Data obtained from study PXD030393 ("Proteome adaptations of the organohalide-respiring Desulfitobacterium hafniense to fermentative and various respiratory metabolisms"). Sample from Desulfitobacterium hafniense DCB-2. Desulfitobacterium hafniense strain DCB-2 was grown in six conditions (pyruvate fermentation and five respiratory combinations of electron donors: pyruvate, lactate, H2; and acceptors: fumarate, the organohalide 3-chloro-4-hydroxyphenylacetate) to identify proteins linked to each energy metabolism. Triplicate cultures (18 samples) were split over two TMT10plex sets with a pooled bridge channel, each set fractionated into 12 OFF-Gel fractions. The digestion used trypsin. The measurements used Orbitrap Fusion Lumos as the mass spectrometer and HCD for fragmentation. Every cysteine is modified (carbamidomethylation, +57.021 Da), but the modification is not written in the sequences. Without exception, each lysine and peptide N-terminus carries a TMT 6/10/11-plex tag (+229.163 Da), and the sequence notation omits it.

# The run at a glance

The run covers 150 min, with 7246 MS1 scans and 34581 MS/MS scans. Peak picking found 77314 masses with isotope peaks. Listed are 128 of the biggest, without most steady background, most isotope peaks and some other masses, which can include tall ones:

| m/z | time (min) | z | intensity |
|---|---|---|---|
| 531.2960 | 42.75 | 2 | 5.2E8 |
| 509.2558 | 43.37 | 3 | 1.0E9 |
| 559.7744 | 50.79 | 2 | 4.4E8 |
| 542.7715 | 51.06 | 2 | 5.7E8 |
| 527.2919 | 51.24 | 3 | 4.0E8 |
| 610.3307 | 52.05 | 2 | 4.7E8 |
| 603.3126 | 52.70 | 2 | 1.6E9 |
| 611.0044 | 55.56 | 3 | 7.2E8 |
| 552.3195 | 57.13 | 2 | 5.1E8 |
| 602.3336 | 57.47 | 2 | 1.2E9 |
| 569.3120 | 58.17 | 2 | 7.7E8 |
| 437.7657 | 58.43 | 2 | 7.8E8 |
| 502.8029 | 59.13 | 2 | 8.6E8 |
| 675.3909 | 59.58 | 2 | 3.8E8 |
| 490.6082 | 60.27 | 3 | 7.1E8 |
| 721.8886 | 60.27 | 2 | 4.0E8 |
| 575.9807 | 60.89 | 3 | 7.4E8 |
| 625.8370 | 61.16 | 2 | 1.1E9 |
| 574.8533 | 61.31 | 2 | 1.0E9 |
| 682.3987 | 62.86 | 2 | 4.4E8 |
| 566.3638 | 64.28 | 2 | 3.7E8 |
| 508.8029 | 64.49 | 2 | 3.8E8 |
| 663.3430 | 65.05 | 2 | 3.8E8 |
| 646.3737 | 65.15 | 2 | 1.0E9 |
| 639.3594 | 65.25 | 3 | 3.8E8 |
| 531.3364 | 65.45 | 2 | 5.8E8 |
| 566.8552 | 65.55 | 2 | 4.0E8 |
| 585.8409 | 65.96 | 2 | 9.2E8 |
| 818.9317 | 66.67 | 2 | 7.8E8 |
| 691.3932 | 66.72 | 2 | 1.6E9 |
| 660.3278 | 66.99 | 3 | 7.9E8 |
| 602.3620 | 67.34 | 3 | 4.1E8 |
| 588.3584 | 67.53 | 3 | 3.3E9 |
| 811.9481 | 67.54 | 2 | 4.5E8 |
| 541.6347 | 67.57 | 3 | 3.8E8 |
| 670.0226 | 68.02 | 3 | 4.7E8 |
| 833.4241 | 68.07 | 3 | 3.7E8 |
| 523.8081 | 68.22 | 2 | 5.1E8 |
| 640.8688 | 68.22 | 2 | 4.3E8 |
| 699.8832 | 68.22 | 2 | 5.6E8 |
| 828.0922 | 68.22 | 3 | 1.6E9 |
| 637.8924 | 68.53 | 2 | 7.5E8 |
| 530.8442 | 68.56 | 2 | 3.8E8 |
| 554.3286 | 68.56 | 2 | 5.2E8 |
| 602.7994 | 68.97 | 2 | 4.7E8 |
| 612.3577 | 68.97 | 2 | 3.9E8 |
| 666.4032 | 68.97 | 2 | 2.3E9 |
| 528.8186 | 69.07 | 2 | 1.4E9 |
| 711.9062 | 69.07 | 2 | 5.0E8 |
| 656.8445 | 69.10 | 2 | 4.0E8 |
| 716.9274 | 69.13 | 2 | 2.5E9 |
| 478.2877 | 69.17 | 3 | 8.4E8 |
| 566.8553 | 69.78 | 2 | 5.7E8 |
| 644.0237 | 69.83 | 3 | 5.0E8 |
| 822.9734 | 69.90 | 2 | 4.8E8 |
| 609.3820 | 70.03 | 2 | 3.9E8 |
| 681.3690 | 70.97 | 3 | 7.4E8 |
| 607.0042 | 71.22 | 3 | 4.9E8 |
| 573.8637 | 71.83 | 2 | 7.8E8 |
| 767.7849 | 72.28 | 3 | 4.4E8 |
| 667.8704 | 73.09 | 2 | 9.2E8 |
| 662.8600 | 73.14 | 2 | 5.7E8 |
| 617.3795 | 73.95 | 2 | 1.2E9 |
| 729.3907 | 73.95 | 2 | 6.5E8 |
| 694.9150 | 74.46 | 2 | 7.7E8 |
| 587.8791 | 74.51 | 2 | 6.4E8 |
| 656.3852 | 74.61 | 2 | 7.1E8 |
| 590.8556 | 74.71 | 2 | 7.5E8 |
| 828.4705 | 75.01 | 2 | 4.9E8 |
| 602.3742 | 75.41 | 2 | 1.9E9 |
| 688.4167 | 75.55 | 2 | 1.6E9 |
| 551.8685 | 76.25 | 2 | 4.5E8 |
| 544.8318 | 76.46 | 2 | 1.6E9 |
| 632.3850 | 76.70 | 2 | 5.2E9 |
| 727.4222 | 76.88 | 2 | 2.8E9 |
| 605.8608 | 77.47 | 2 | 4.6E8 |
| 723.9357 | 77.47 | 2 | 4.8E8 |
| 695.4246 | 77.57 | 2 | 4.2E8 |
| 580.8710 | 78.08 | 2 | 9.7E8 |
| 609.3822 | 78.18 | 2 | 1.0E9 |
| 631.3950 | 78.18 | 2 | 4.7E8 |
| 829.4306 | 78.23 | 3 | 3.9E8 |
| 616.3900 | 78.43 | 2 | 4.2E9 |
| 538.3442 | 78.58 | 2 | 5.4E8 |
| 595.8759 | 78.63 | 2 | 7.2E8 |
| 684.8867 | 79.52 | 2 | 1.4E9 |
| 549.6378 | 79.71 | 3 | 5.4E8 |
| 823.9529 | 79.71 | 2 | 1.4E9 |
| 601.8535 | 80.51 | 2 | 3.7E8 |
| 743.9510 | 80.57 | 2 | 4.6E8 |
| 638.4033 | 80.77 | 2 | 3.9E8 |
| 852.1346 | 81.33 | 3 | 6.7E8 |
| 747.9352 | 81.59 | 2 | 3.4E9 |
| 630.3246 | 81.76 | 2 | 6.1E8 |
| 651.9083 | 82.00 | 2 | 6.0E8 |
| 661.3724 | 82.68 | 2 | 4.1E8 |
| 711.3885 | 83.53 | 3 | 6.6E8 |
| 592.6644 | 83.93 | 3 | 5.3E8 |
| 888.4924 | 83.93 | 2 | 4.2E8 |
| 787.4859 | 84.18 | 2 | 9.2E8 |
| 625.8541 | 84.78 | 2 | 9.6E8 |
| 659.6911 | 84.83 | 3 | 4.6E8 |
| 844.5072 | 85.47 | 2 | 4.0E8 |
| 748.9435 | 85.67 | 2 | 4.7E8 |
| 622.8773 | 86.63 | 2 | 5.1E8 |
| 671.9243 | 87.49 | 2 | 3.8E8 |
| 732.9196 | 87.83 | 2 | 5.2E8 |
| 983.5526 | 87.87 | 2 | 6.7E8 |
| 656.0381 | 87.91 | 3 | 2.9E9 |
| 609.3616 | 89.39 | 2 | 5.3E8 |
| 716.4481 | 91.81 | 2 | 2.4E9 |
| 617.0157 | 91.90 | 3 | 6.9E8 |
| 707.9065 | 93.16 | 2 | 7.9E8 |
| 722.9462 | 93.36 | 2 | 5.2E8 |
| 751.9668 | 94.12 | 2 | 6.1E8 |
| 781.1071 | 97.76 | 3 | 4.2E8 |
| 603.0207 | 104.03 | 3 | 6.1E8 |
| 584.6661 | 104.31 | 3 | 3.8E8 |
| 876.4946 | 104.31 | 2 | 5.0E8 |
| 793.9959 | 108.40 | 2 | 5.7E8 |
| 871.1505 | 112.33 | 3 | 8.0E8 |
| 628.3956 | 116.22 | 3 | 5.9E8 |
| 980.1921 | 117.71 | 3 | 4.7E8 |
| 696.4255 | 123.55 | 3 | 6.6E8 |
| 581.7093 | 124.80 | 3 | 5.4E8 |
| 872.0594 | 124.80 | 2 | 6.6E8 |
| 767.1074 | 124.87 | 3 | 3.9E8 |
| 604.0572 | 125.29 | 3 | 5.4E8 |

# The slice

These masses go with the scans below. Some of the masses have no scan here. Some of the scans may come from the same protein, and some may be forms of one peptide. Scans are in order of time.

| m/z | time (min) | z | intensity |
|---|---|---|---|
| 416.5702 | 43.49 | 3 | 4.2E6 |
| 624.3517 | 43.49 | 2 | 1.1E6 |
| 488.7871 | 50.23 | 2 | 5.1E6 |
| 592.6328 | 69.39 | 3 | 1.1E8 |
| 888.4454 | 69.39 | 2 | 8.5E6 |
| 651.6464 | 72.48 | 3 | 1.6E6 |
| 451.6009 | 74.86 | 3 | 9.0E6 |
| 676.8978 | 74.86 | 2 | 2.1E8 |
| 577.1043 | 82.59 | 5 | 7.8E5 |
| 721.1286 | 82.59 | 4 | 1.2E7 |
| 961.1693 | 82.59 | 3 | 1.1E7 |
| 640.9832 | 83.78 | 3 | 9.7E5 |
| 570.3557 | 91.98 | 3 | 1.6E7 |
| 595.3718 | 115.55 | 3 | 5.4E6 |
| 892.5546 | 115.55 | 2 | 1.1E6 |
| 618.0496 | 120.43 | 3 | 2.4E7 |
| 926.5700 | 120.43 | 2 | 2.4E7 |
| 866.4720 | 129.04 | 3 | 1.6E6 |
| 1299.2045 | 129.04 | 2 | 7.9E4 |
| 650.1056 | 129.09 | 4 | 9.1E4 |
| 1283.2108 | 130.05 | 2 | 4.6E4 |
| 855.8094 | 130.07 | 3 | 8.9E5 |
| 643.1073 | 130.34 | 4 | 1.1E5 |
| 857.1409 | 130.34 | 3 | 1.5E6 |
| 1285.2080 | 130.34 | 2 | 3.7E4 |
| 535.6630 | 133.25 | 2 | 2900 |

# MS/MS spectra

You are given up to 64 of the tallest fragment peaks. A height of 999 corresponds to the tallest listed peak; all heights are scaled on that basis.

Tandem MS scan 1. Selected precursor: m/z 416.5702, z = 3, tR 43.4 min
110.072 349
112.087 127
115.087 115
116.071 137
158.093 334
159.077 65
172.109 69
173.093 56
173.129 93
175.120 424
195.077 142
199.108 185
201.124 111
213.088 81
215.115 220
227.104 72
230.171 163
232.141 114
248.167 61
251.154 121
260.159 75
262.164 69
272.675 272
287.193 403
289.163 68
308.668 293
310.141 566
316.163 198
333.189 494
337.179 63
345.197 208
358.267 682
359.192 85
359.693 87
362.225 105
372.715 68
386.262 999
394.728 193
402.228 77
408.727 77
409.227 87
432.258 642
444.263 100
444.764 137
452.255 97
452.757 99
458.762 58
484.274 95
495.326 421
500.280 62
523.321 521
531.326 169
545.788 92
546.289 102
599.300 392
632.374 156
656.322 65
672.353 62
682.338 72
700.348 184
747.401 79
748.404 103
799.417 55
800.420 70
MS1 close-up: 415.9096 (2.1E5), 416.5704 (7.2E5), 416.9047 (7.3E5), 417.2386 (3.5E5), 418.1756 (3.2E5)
Likeliest peptide: DRDTVVTGR [99%]
From: Probable nitronate monooxygenase (Dhaf_3819, B8FRS5)
Ions assigned: 175.120 y1, 232.141 y2, 333.189 y3, 432.258 y4, 531.326 y5, 632.374 y6, 747.401 y7, 452.255 y8^2+, 345.197 b1, 251.154 b2^2+, 308.668 b3^2+, 359.192 b4^2+, 408.727 b5^2+, 158.093 y1-NH3, 215.115 y2-NH3, 316.163 y3-NH3, 484.274 b2-NH3, 599.300 b3-NH3, 700.348 b4-NH3, 799.417 b5-NH3, 112.087 immonium R-NH3, 230.171 whole tag, 452.757 y8^2+ isotope

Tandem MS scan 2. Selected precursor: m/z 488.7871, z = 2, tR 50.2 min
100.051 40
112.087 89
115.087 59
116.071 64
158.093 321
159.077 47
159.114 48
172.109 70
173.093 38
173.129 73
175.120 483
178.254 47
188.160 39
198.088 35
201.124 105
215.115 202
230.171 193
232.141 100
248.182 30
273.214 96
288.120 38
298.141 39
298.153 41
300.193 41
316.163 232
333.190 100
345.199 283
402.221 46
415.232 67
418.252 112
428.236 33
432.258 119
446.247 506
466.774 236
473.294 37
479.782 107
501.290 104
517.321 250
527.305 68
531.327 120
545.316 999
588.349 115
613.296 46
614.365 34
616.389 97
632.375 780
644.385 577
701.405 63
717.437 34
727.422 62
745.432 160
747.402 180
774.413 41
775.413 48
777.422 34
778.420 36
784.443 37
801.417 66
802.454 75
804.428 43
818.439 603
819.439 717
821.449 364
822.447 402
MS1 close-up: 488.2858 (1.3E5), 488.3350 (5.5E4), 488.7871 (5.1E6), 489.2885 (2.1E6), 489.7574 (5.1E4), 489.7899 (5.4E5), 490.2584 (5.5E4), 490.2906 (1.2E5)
Against scan 1, this peptide measures about 271.13 Da lighter. Recurring here: scan 1's b1, y1, y2, y3, y4, y5 and y6.
Likeliest peptide: DTVVTGR [99%]
From: Probable nitronate monooxygenase (Dhaf_3819, B8FRS5)
Ions assigned: 175.120 y1, 232.141 y2, 333.190 y3, 432.258 y4, 531.327 y5, 632.375 y6, 345.199 b1, 446.247 b2, 545.316 b3, 644.385 b4, 745.432 b5, 802.454 b6, 158.093 y1-NH3, 215.115 y2-NH3, 316.163 y3-NH3, 415.232 y4-NH3, 614.365 y6-H2O, 428.236 b2-H2O, 527.305 b3-H2O, 727.422 b5-H2O, 784.443 b6-H2O, 418.252 a2, 517.321 a3, 616.389 a4, 717.437 a5, 479.782 prec-H2O^2+, 159.077 internal TG, 173.129 internal TV-CO, 201.124 internal TV, 300.193 internal TVV, 112.087 immonium R-NH3, 230.171 whole tag

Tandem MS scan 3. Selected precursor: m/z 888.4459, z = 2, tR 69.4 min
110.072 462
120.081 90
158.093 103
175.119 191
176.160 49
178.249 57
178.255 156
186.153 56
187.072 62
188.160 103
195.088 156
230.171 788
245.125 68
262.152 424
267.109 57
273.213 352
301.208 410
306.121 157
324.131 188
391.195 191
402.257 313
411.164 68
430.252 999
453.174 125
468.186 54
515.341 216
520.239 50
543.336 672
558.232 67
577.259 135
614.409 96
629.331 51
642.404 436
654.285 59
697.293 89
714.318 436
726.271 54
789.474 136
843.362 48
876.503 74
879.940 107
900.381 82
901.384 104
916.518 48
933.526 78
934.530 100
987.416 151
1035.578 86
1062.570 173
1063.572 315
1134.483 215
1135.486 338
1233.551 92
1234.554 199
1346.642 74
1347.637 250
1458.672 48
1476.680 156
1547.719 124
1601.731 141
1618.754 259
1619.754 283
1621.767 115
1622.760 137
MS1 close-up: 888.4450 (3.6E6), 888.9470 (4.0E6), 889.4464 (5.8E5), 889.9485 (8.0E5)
Likeliest peptide: AELVFSGEHGEESR [99%]
From: Isocitrate dehydrogenase [NADP] (Dhaf_1523, B8FP50)
Ions assigned: 175.119 y1, 262.152 y2, 391.195 y3, 520.239 y4, 577.259 y5, 714.318 y6, 843.362 y7, 900.381 y8, 987.416 y9, 1134.483 y10, 1233.551 y11, 1346.642 y12, 301.208 b1, 430.252 b2, 543.336 b3, 642.404 b4, 789.474 b5, 876.503 b6, 933.526 b7, 1062.570 b8, 158.093 y1-NH3, 245.125 y2-NH3, 697.293 y6-NH3, 273.213 a1, 402.257 a2, 515.341 a3, 614.409 a4, 187.072 internal GE, 195.088 internal HG, 267.109 internal EH, 306.121 internal GEH-H2O, 324.131 internal GEH, 411.164 internal SGEH, 453.174 internal EHGE, 110.072 immonium H, 120.081 immonium F, 230.171 whole tag

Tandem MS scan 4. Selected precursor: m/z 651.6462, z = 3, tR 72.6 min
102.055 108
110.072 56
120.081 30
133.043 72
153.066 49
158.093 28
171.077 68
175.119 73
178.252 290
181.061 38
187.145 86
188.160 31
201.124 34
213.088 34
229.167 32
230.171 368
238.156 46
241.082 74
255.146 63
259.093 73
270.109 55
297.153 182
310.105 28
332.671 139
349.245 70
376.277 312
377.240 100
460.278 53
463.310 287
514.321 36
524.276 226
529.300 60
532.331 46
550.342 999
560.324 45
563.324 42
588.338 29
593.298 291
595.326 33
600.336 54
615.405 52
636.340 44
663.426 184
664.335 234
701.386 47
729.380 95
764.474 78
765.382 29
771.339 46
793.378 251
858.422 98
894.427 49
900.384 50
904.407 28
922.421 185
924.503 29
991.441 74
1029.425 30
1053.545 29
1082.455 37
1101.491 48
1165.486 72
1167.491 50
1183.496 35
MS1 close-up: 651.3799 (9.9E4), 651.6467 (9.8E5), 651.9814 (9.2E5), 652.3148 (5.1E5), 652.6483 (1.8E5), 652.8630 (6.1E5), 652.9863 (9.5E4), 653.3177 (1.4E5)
Likeliest peptide: FM[Dioxidation]CAEECTISSK [90%]
From: Probable nitronate monooxygenase (Dhaf_3819, B8FRS5)
Ions assigned: 376.277 y1, 463.310 y2, 550.342 y3, 663.426 y4, 764.474 y5, 924.503 y6, 1053.545 y7, 377.240 b1, 771.339 b4, 900.384 b5, 1029.425 b6, 532.331 y3-H2O, 349.245 a1, 102.055 immonium E, 120.081 immonium F, 133.043 immonium C(cam), 230.171 whole tag

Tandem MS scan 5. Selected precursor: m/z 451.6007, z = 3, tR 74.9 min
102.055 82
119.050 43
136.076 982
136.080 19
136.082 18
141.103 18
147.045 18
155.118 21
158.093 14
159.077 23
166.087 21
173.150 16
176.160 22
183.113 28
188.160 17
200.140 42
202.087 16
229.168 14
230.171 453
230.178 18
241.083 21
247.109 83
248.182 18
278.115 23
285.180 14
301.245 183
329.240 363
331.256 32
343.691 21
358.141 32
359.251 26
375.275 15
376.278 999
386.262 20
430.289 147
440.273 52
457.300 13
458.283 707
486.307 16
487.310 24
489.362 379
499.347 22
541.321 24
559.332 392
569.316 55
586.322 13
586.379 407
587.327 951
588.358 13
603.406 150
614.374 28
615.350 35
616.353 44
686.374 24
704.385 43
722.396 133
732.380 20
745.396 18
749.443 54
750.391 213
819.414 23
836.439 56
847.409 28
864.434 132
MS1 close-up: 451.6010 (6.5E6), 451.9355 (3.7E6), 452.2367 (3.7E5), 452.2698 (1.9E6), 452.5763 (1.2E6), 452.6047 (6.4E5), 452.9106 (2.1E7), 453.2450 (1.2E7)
Likeliest peptide: VEEYNLK [99%]
From: Isocitrate dehydrogenase [NADP] (Dhaf_1523, B8FP50)
Ions assigned: 376.278 y1, 489.362 y2, 603.406 y3, 329.240 b1, 458.283 b2, 587.327 b3, 750.391 b4, 864.434 b5, 359.251 y1-NH3, 586.379 y3-NH3, 749.443 y4-NH3, 440.273 b2-H2O, 569.316 b3-H2O, 732.380 b4-H2O, 847.409 b5-NH3, 301.245 a1, 430.289 a2, 559.332 a3, 722.396 a4, 836.439 a5, 278.115 internal YN, 102.055 immonium E, 136.076 immonium Y, 230.171 whole tag

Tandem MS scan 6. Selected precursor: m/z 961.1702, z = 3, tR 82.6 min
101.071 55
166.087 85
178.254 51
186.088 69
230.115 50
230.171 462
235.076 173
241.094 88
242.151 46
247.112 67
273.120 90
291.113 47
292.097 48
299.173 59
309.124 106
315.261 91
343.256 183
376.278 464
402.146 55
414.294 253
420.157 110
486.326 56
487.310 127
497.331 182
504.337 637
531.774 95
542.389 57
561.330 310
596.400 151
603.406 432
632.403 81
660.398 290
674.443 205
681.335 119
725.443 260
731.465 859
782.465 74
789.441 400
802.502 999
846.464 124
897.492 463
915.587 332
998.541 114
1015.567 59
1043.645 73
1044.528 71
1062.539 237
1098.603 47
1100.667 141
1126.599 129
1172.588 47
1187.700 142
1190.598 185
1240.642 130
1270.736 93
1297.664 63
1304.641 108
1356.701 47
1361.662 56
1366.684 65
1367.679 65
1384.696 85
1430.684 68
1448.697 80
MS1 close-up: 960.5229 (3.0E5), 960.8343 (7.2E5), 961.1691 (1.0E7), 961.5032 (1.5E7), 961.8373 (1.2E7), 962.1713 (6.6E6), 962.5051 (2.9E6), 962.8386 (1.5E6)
Likeliest peptide: LAM[Oxidation]VEGDTQNGSVM[Oxidation]SGQIAGAVQK [99%]
From: Probable nitronate monooxygenase (Dhaf_3819, B8FRS5)
Ions assigned: 376.278 y1, 504.337 y2, 603.406 y3, 674.443 y4, 731.465 y5, 802.502 y6, 915.587 y7, 1043.645 y8, 1100.667 y9, 1187.700 y10, 343.256 b1, 414.294 b2, 561.330 b3, 660.398 b4, 789.441 b5, 846.464 b6, 1062.539 b8, 1190.598 b9, 1304.641 b10, 1361.662 b11, 1448.697 b12, 486.326 y2-H2O, 487.310 y2-NH3, 1270.736 y11-CH4SO, 497.331 b3-CH4SO, 596.400 b4-CH4SO, 725.443 b5-CH4SO, 782.465 b6-CH4SO, 897.492 b7-CH4SO, 998.541 b8-CH4SO, 1044.528 b8-H2O, 1126.599 b9-CH4SO, 1172.588 b9-H2O, 1240.642 b10-CH4SO, 1297.664 b11-CH4SO, 1384.696 b12-CH4SO, 1430.684 b12-H2O, 315.261 a1, 632.403 a4, 186.088 internal GQ, 230.115 internal TQ, 235.076 internal M[Oxidation]S, 242.151 internal QI, 247.112 internal M[Oxidation]V, 273.120 internal SGQ, 292.097 internal M[Oxidation]SG, 299.173 internal GQI, 420.157 internal M[Oxidation]SGQ, 101.071 immonium Q, 230.171 whole tag

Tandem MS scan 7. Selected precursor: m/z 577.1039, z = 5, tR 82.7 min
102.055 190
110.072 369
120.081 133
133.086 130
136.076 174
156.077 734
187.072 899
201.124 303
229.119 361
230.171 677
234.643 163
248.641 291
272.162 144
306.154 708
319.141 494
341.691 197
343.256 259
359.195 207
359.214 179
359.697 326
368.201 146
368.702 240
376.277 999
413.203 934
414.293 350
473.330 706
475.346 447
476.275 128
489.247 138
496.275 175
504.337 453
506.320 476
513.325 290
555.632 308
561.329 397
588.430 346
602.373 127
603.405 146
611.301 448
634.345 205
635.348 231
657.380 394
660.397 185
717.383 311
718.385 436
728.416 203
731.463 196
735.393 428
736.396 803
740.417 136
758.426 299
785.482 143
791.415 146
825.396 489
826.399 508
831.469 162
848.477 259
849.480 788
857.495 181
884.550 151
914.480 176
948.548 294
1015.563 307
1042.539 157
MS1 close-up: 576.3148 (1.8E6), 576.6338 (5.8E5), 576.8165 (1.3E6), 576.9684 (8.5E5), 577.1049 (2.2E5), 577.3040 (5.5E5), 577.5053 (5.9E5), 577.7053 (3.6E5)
Same neutral mass as scan 6, at another charge and at about the same time. Shared peaks include that scan's b1, b2, b3, b4, y1, y2, y3 and y5.
Likeliest peptide: LAM[Oxidation]VEGDTQNGSVM[Oxidation]SGQIAGAVQK [90%]
From: Probable nitronate monooxygenase (Dhaf_3819, B8FRS5)
Ions assigned: 376.277 y1, 504.337 y2, 603.405 y3, 731.463 y5, 343.256 b1, 414.293 b2, 561.329 b3, 660.397 b4, 785.482 y6-NH3, 102.055 immonium E, 230.171 whole tag
Likely interfering peptide: EGLQAGEQVIVK, 3+, precursor 577.02. Ions: 475.346 y2, 588.430 y3, 657.380 b4, 728.416 b5, 914.480 b7, 1042.539 b8

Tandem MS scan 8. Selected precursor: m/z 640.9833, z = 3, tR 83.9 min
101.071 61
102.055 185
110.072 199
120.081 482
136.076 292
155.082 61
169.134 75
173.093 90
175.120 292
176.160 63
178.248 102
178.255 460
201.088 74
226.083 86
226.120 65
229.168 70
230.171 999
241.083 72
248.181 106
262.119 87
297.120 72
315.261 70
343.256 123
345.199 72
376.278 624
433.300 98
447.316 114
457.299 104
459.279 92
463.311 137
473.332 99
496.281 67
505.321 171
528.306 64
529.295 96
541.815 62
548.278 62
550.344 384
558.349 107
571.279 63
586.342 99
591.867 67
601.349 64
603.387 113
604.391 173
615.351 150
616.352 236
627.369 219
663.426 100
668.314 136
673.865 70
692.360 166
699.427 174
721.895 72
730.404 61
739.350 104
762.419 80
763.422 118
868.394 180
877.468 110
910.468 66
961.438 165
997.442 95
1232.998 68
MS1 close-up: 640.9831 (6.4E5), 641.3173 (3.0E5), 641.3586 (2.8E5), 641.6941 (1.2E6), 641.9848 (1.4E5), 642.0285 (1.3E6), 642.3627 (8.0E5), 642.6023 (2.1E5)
Against scan 4, this peptide measures about 31.99 Da lighter. The peaks in common include that scan's y1, y2, y3 and y4. Moved by the same mass: that scan's b4 to 739.350, b5 to 868.394, b6 to 997.442.
Likeliest peptide: FMCAEECTISSK [99%]
From: Probable nitronate monooxygenase (Dhaf_3819, B8FRS5)
Ions assigned: 376.278 y1, 463.311 y2, 550.344 y3, 663.426 y4, 668.314 b3, 739.350 b4, 868.394 b5, 997.442 b6, 102.055 immonium E, 120.081 immonium F, 230.171 whole tag

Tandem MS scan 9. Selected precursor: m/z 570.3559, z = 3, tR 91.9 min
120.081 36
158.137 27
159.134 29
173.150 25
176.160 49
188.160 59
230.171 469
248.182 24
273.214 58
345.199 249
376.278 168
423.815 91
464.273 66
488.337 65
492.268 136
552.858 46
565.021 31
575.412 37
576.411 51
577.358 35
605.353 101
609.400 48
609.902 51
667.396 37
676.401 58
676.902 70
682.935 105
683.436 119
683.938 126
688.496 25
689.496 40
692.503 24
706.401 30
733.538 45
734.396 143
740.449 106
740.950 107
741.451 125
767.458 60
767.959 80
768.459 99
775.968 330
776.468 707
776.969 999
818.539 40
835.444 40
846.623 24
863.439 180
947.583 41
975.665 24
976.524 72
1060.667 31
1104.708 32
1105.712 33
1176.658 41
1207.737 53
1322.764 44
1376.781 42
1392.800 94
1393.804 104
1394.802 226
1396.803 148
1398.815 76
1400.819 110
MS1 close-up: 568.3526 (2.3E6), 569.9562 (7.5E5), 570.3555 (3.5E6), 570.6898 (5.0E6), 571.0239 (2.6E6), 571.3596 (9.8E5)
Likeliest peptide: DFLEEIKK [99%]
From: Isocitrate dehydrogenase [NADP] (Dhaf_1523, B8FP50)
Ions assigned: 376.278 y1, 733.538 y2, 846.623 y3, 423.815 y3^2+, 975.665 y4, 488.337 y4^2+, 1104.708 y5, 552.858 y5^2+, 609.400 y6^2+, 682.935 y7^2+, 345.199 b1, 492.268 b2, 605.353 b3, 734.396 b4, 863.439 b5, 976.524 b6, 667.396 b7^2+, 464.273 a2, 577.358 a3, 706.401 a4, 835.444 a5, 120.081 immonium F, 230.171 whole tag, 609.902 y6^2+ isotope, 683.436 y7^2+ isotope, 683.938 y7^2+ 2nd isotope, 1105.712 y5 isotope

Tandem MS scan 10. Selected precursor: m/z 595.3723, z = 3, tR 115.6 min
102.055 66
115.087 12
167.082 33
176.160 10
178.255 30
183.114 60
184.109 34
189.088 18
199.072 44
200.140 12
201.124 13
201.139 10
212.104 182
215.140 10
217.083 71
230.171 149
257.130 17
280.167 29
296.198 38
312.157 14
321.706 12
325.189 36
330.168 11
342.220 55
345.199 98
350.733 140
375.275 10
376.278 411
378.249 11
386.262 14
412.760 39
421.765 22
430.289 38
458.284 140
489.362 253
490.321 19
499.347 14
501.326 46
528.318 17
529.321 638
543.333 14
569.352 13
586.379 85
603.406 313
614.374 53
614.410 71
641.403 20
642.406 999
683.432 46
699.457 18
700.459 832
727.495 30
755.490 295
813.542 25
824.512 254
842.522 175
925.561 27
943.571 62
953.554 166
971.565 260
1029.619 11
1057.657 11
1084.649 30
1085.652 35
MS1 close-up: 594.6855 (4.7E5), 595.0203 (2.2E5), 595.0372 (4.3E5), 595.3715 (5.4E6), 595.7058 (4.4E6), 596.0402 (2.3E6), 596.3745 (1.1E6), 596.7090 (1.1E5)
Likeliest peptide: DLALISELPNIK [99%]
From: Isocitrate dehydrogenase [NADP] (Dhaf_1523, B8FP50)
Ions assigned: 376.278 y1, 489.362 y2, 603.406 y3, 700.459 y4, 350.733 y4^2+, 813.542 y5, 1029.619 y7, 345.199 b1, 458.284 b2, 529.321 b3, 642.406 b4, 755.490 b5, 842.522 b6, 971.565 b7, 1084.649 b8, 586.379 y3-NH3, 683.432 y4-NH3, 342.220 y4-NH3^2+, 925.561 y6-NH3, 824.512 b6-H2O, 953.554 b7-H2O, 430.289 a2, 501.326 a3, 614.410 a4, 727.495 a5, 943.571 a7, 183.114 internal IS-H2O, 184.109 internal PN-CO, 189.088 internal SE-CO, 199.072 internal SE-H2O, 201.124 internal IS, 212.104 internal PN, 217.083 internal SE, 312.157 internal ISE-H2O, 325.189 internal LPN, 330.168 internal ISE, 102.055 immonium E, 230.171 whole tag, 1085.652 b8 isotope

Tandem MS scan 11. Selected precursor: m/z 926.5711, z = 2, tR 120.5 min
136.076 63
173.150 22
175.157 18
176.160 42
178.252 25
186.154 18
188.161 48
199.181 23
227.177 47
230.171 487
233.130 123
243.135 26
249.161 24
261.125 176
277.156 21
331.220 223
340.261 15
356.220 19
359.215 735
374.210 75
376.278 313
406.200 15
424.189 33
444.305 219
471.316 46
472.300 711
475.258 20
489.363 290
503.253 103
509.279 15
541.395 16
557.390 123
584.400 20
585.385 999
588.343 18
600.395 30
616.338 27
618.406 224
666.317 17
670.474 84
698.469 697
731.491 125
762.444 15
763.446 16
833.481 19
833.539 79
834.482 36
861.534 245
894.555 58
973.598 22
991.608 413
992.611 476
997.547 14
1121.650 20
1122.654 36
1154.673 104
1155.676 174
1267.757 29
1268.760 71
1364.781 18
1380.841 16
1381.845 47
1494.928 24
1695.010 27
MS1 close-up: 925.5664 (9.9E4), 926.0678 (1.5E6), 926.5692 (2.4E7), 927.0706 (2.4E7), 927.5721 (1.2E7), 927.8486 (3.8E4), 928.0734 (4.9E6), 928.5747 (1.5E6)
Likeliest peptide: EILLYPYIELK [99%]
From: Isocitrate dehydrogenase [NADP] (Dhaf_1523, B8FP50)
Ions assigned: 376.278 y1, 489.363 y2, 618.406 y3, 731.491 y4, 894.555 y5, 991.608 y6, 1154.673 y7, 1267.757 y8, 1380.841 y9, 359.215 b1, 472.300 b2, 585.385 b3, 698.469 b4, 861.534 b5, 1121.650 b7, 600.395 y3-H2O, 973.598 y6-H2O, 331.220 a1, 444.305 a2, 557.390 a3, 670.474 a4, 833.539 a5, 199.181 internal IL-CO, 227.177 internal IL, 233.130 internal YP-CO, 243.135 internal IE, 249.161 internal LY-CO, 261.125 internal YP, 277.156 internal LY, 340.261 internal ILL, 356.220 internal IEL, 374.210 internal LYP, 406.200 internal YIE, 424.189 internal YPY, 503.253 internal PYIE, 616.338 internal PYIEL, 136.076 immonium Y, 230.171 whole tag, 992.611 y6 isotope

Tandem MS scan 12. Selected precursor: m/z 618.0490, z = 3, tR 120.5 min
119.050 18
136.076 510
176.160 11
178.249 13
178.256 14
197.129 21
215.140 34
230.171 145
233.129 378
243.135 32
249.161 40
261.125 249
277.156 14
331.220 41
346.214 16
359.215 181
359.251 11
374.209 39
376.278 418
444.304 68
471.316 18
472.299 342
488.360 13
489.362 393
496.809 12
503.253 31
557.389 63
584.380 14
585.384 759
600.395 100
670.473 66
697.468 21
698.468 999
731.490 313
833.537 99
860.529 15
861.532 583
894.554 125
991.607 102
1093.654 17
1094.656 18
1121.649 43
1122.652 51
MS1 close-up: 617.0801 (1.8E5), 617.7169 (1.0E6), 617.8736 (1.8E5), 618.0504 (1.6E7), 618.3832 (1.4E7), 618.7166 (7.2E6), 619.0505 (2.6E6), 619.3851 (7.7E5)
The same neutral mass as scan 11, at another charge and at about the same time. The peaks in common include scan 11's b4, b5, b7, y1, y2, y4, y5 and y6.
Likeliest peptide: EILLYPYIELK [99%]
From: Isocitrate dehydrogenase [NADP] (Dhaf_1523, B8FP50)
Ions assigned: 376.278 y1, 489.362 y2, 731.490 y4, 894.554 y5, 991.607 y6, 359.215 b1, 472.299 b2, 585.384 b3, 698.468 b4, 861.532 b5, 1121.649 b7, 359.251 y1-NH3, 600.395 y3-H2O, 331.220 a1, 444.304 a2, 557.389 a3, 670.473 a4, 833.537 a5, 1093.654 a7, 215.140 internal IE-CO, 233.129 internal YP-CO, 243.135 internal IE, 249.161 internal LY-CO, 261.125 internal YP, 277.156 internal LY, 374.209 internal LYP, 503.253 internal PYIE, 136.076 immonium Y, 230.171 whole tag, 1094.656 a7 isotope, 1122.652 b7 isotope

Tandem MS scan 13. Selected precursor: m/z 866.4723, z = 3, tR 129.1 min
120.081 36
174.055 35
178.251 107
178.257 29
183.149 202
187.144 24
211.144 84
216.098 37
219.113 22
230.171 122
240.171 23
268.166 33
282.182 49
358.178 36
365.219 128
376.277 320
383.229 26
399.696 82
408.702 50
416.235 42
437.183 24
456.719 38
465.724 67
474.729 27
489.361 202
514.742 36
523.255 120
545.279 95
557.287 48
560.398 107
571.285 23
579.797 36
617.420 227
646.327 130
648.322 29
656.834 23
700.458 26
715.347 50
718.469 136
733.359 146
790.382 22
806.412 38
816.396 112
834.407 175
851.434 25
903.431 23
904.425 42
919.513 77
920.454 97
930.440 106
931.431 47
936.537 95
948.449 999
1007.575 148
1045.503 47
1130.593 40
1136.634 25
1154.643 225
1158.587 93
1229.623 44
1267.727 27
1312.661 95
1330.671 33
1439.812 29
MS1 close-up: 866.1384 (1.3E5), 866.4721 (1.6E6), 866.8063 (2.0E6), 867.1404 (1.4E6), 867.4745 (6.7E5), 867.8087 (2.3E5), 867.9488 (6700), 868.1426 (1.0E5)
Likeliest peptide: GEETSTNPIATIFAW[Dioxidation]TGALK [90%]
From: Isocitrate dehydrogenase [NADP] (Dhaf_1523, B8FP50)
Ions assigned: 376.277 y1, 489.361 y2, 560.398 y3, 617.420 y4, 718.469 y5, 936.537 y6, 1007.575 y7, 1154.643 y8, 1267.727 y9, 1439.812 y11, 416.235 b2, 545.279 b3, 646.327 b4, 733.359 b5, 834.407 b6, 948.449 b7, 1045.503 b8, 1158.587 b9, 1229.623 b10, 1330.671 b11, 700.458 y5-H2O, 919.513 y6-NH3, 1136.634 y8-H2O, 715.347 b5-H2O, 816.396 b6-H2O, 930.440 b7-H2O, 931.431 b7-NH3, 1312.661 b11-H2O, 806.412 a6, 920.454 a7, 1130.593 a9, 183.149 internal PI-CO, 211.144 internal PI, 216.098 internal TN, 219.113 internal FA, 282.182 internal PIA, 383.229 internal PIAT, 437.183 internal FAW[Dioxidation], 120.081 immonium F, 230.171 whole tag

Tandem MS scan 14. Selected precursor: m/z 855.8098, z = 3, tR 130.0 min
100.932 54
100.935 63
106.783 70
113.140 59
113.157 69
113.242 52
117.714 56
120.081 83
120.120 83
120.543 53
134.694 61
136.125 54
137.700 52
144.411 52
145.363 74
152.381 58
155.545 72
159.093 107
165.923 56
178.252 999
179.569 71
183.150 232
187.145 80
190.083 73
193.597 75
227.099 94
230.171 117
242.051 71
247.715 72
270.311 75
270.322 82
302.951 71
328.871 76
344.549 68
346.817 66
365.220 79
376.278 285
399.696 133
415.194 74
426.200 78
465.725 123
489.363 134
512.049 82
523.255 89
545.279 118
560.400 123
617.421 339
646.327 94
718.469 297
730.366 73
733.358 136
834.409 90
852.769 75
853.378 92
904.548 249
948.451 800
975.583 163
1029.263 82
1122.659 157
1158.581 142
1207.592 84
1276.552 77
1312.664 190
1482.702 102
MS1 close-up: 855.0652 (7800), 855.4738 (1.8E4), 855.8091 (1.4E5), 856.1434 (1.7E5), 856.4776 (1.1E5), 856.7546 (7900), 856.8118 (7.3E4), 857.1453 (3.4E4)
Relative to scan 13, the neutral mass is about 31.99 Da lighter. Recurring here: scan 13's b6, b7, b9, y1, y2, y3, y4 and y5. Shifted by that mass: that scan's y6 to 904.548, y7 to 975.583, y8 to 1122.659.
Likeliest peptide: GEETSTNPIATIFAWTGALK [99%]
From: Isocitrate dehydrogenase [NADP] (Dhaf_1523, B8FP50)
Ions assigned: 376.278 y1, 489.363 y2, 560.400 y3, 617.421 y4, 718.469 y5, 904.548 y6, 975.583 y7, 1122.659 y8, 545.279 b3, 646.327 b4, 733.358 b5, 834.409 b6, 948.451 b7, 1158.581 b9, 1312.664 b11-H2O, 120.081 immonium F, 159.093 immonium W, 230.171 whole tag

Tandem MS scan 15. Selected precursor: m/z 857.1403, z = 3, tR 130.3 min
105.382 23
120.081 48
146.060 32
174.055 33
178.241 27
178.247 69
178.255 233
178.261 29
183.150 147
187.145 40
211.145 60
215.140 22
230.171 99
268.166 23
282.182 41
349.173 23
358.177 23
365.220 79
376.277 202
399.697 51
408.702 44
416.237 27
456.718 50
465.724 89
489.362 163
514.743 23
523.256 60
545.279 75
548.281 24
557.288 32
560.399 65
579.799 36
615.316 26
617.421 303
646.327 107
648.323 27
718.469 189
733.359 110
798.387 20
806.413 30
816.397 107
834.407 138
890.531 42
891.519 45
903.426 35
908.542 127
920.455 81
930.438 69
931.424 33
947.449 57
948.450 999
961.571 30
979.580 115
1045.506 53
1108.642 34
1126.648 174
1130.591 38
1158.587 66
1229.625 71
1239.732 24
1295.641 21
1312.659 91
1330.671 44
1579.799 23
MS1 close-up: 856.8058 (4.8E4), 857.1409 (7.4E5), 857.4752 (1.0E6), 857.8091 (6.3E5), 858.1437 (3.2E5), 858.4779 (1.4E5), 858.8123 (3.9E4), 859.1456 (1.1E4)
Against scan 14, this peptide measures about 3.99 Da heavier. Recurring here: that scan's b6, b7, b9, y1, y2, y3, y4 and y5. Shifted by that mass: scan 14's y6 to 908.542, y7 to 979.580, y8 to 1126.648.
Likeliest peptide: GEETSTNPIATIFAW[Trp->Kynurenin]TGALK [90%]
From: Isocitrate dehydrogenase [NADP] (Dhaf_1523, B8FP50)
Ions assigned: 376.277 y1, 489.362 y2, 560.399 y3, 617.421 y4, 718.469 y5, 908.542 y6, 979.580 y7, 1126.648 y8, 1239.732 y9, 416.237 b2, 545.279 b3, 646.327 b4, 733.359 b5, 834.407 b6, 948.450 b7, 1045.506 b8, 1158.587 b9, 1229.625 b10, 1330.671 b11, 890.531 y6-H2O, 891.519 y6-NH3, 961.571 y7-H2O, 1108.642 y8-H2O, 816.397 b6-H2O, 930.438 b7-H2O, 931.424 b7-NH3, 1312.659 b11-H2O, 806.413 a6, 920.455 a7, 1130.591 a9, 183.150 internal PI-CO, 187.145 internal TI-CO, 211.145 internal PI, 215.140 internal TI, 282.182 internal PIA, 120.081 immonium F, 230.171 whole tag

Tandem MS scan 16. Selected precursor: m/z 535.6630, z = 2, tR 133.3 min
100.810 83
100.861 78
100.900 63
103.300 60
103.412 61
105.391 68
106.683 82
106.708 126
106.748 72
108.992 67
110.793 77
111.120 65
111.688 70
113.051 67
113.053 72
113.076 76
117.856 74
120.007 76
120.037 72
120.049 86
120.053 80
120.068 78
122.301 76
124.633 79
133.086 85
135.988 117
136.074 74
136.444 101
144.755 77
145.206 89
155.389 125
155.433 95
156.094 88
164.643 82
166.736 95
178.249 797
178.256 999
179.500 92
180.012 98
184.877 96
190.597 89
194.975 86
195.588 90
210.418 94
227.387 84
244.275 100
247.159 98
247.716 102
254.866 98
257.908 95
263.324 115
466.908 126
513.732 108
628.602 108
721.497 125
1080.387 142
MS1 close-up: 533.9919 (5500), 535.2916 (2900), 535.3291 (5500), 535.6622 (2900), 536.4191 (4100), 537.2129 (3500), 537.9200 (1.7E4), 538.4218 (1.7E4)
Likeliest peptide: none found

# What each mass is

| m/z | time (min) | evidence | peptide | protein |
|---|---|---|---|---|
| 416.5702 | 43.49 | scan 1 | DRDTVVTGR | Probable nitronate monooxygenase (B8FRS5) |
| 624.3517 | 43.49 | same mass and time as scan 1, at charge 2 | DRDTVVTGR | Probable nitronate monooxygenase (B8FRS5) |
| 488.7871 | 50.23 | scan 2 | DTVVTGR | Probable nitronate monooxygenase (B8FRS5) |
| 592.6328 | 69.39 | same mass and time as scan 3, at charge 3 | AELVFSGEHGEESR | Isocitrate dehydrogenase [NADP] (B8FP50) |
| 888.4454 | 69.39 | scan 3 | AELVFSGEHGEESR | Isocitrate dehydrogenase [NADP] (B8FP50) |
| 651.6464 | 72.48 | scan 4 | FM[Dioxidation]CAEECTISSK | Probable nitronate monooxygenase (B8FRS5) |
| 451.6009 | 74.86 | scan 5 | VEEYNLK | Isocitrate dehydrogenase [NADP] (B8FP50) |
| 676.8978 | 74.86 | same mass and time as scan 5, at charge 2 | VEEYNLK | Isocitrate dehydrogenase [NADP] (B8FP50) |
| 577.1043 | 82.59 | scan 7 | LAM[Oxidation]VEGDTQNGSVM[Oxidation]SGQIAGAVQK | Probable nitronate monooxygenase (B8FRS5) |
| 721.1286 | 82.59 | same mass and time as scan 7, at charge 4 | LAM[Oxidation]VEGDTQNGSVM[Oxidation]SGQIAGAVQK | Probable nitronate monooxygenase (B8FRS5) |
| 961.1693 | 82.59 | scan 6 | LAM[Oxidation]VEGDTQNGSVM[Oxidation]SGQIAGAVQK | Probable nitronate monooxygenase (B8FRS5) |
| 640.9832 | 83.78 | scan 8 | FMCAEECTISSK | Probable nitronate monooxygenase (B8FRS5) |
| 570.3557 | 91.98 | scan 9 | DFLEEIKK | Isocitrate dehydrogenase [NADP] (B8FP50) |
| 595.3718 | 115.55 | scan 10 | DLALISELPNIK | Isocitrate dehydrogenase [NADP] (B8FP50) |
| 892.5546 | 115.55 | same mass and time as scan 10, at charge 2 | DLALISELPNIK | Isocitrate dehydrogenase [NADP] (B8FP50) |
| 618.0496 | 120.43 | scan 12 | EILLYPYIELK | Isocitrate dehydrogenase [NADP] (B8FP50) |
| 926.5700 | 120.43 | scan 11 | EILLYPYIELK | Isocitrate dehydrogenase [NADP] (B8FP50) |
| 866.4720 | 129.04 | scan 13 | GEETSTNPIATIFAW[Dioxidation]TGALK | Isocitrate dehydrogenase [NADP] (B8FP50) |
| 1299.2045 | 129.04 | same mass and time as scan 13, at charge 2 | GEETSTNPIATIFAW[Dioxidation]TGALK | Isocitrate dehydrogenase [NADP] (B8FP50) |
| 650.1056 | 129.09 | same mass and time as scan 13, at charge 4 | GEETSTNPIATIFAW[Dioxidation]TGALK | Isocitrate dehydrogenase [NADP] (B8FP50) |
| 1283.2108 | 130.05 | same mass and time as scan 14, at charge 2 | GEETSTNPIATIFAWTGALK | Isocitrate dehydrogenase [NADP] (B8FP50) |
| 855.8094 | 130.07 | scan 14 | GEETSTNPIATIFAWTGALK | Isocitrate dehydrogenase [NADP] (B8FP50) |
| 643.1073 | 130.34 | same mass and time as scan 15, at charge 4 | GEETSTNPIATIFAW[Trp->Kynurenin]TGALK | Isocitrate dehydrogenase [NADP] (B8FP50) |
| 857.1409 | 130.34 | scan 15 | GEETSTNPIATIFAW[Trp->Kynurenin]TGALK | Isocitrate dehydrogenase [NADP] (B8FP50) |
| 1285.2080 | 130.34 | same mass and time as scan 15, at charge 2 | GEETSTNPIATIFAW[Trp->Kynurenin]TGALK | Isocitrate dehydrogenase [NADP] (B8FP50) |
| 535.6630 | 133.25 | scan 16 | no label | - |

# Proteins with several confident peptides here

- Scans 1, 2, 4, 6, 7 and 8: 4 peptides of Probable nitronate monooxygenase (Dhaf_3819, B8FRS5). These scans cover residues 195-206, 216-224 and 264-287 of its 315 residues.
- Scans 3, 5, 9, 10, 11, 12, 13, 14 and 15: 6 peptides of Isocitrate dehydrogenase [NADP] (Dhaf_1523, B8FP50). These scans cover residues 28-38, 83-89, 152-165, 319-338, 372-383 and 389-396 of its 403 residues.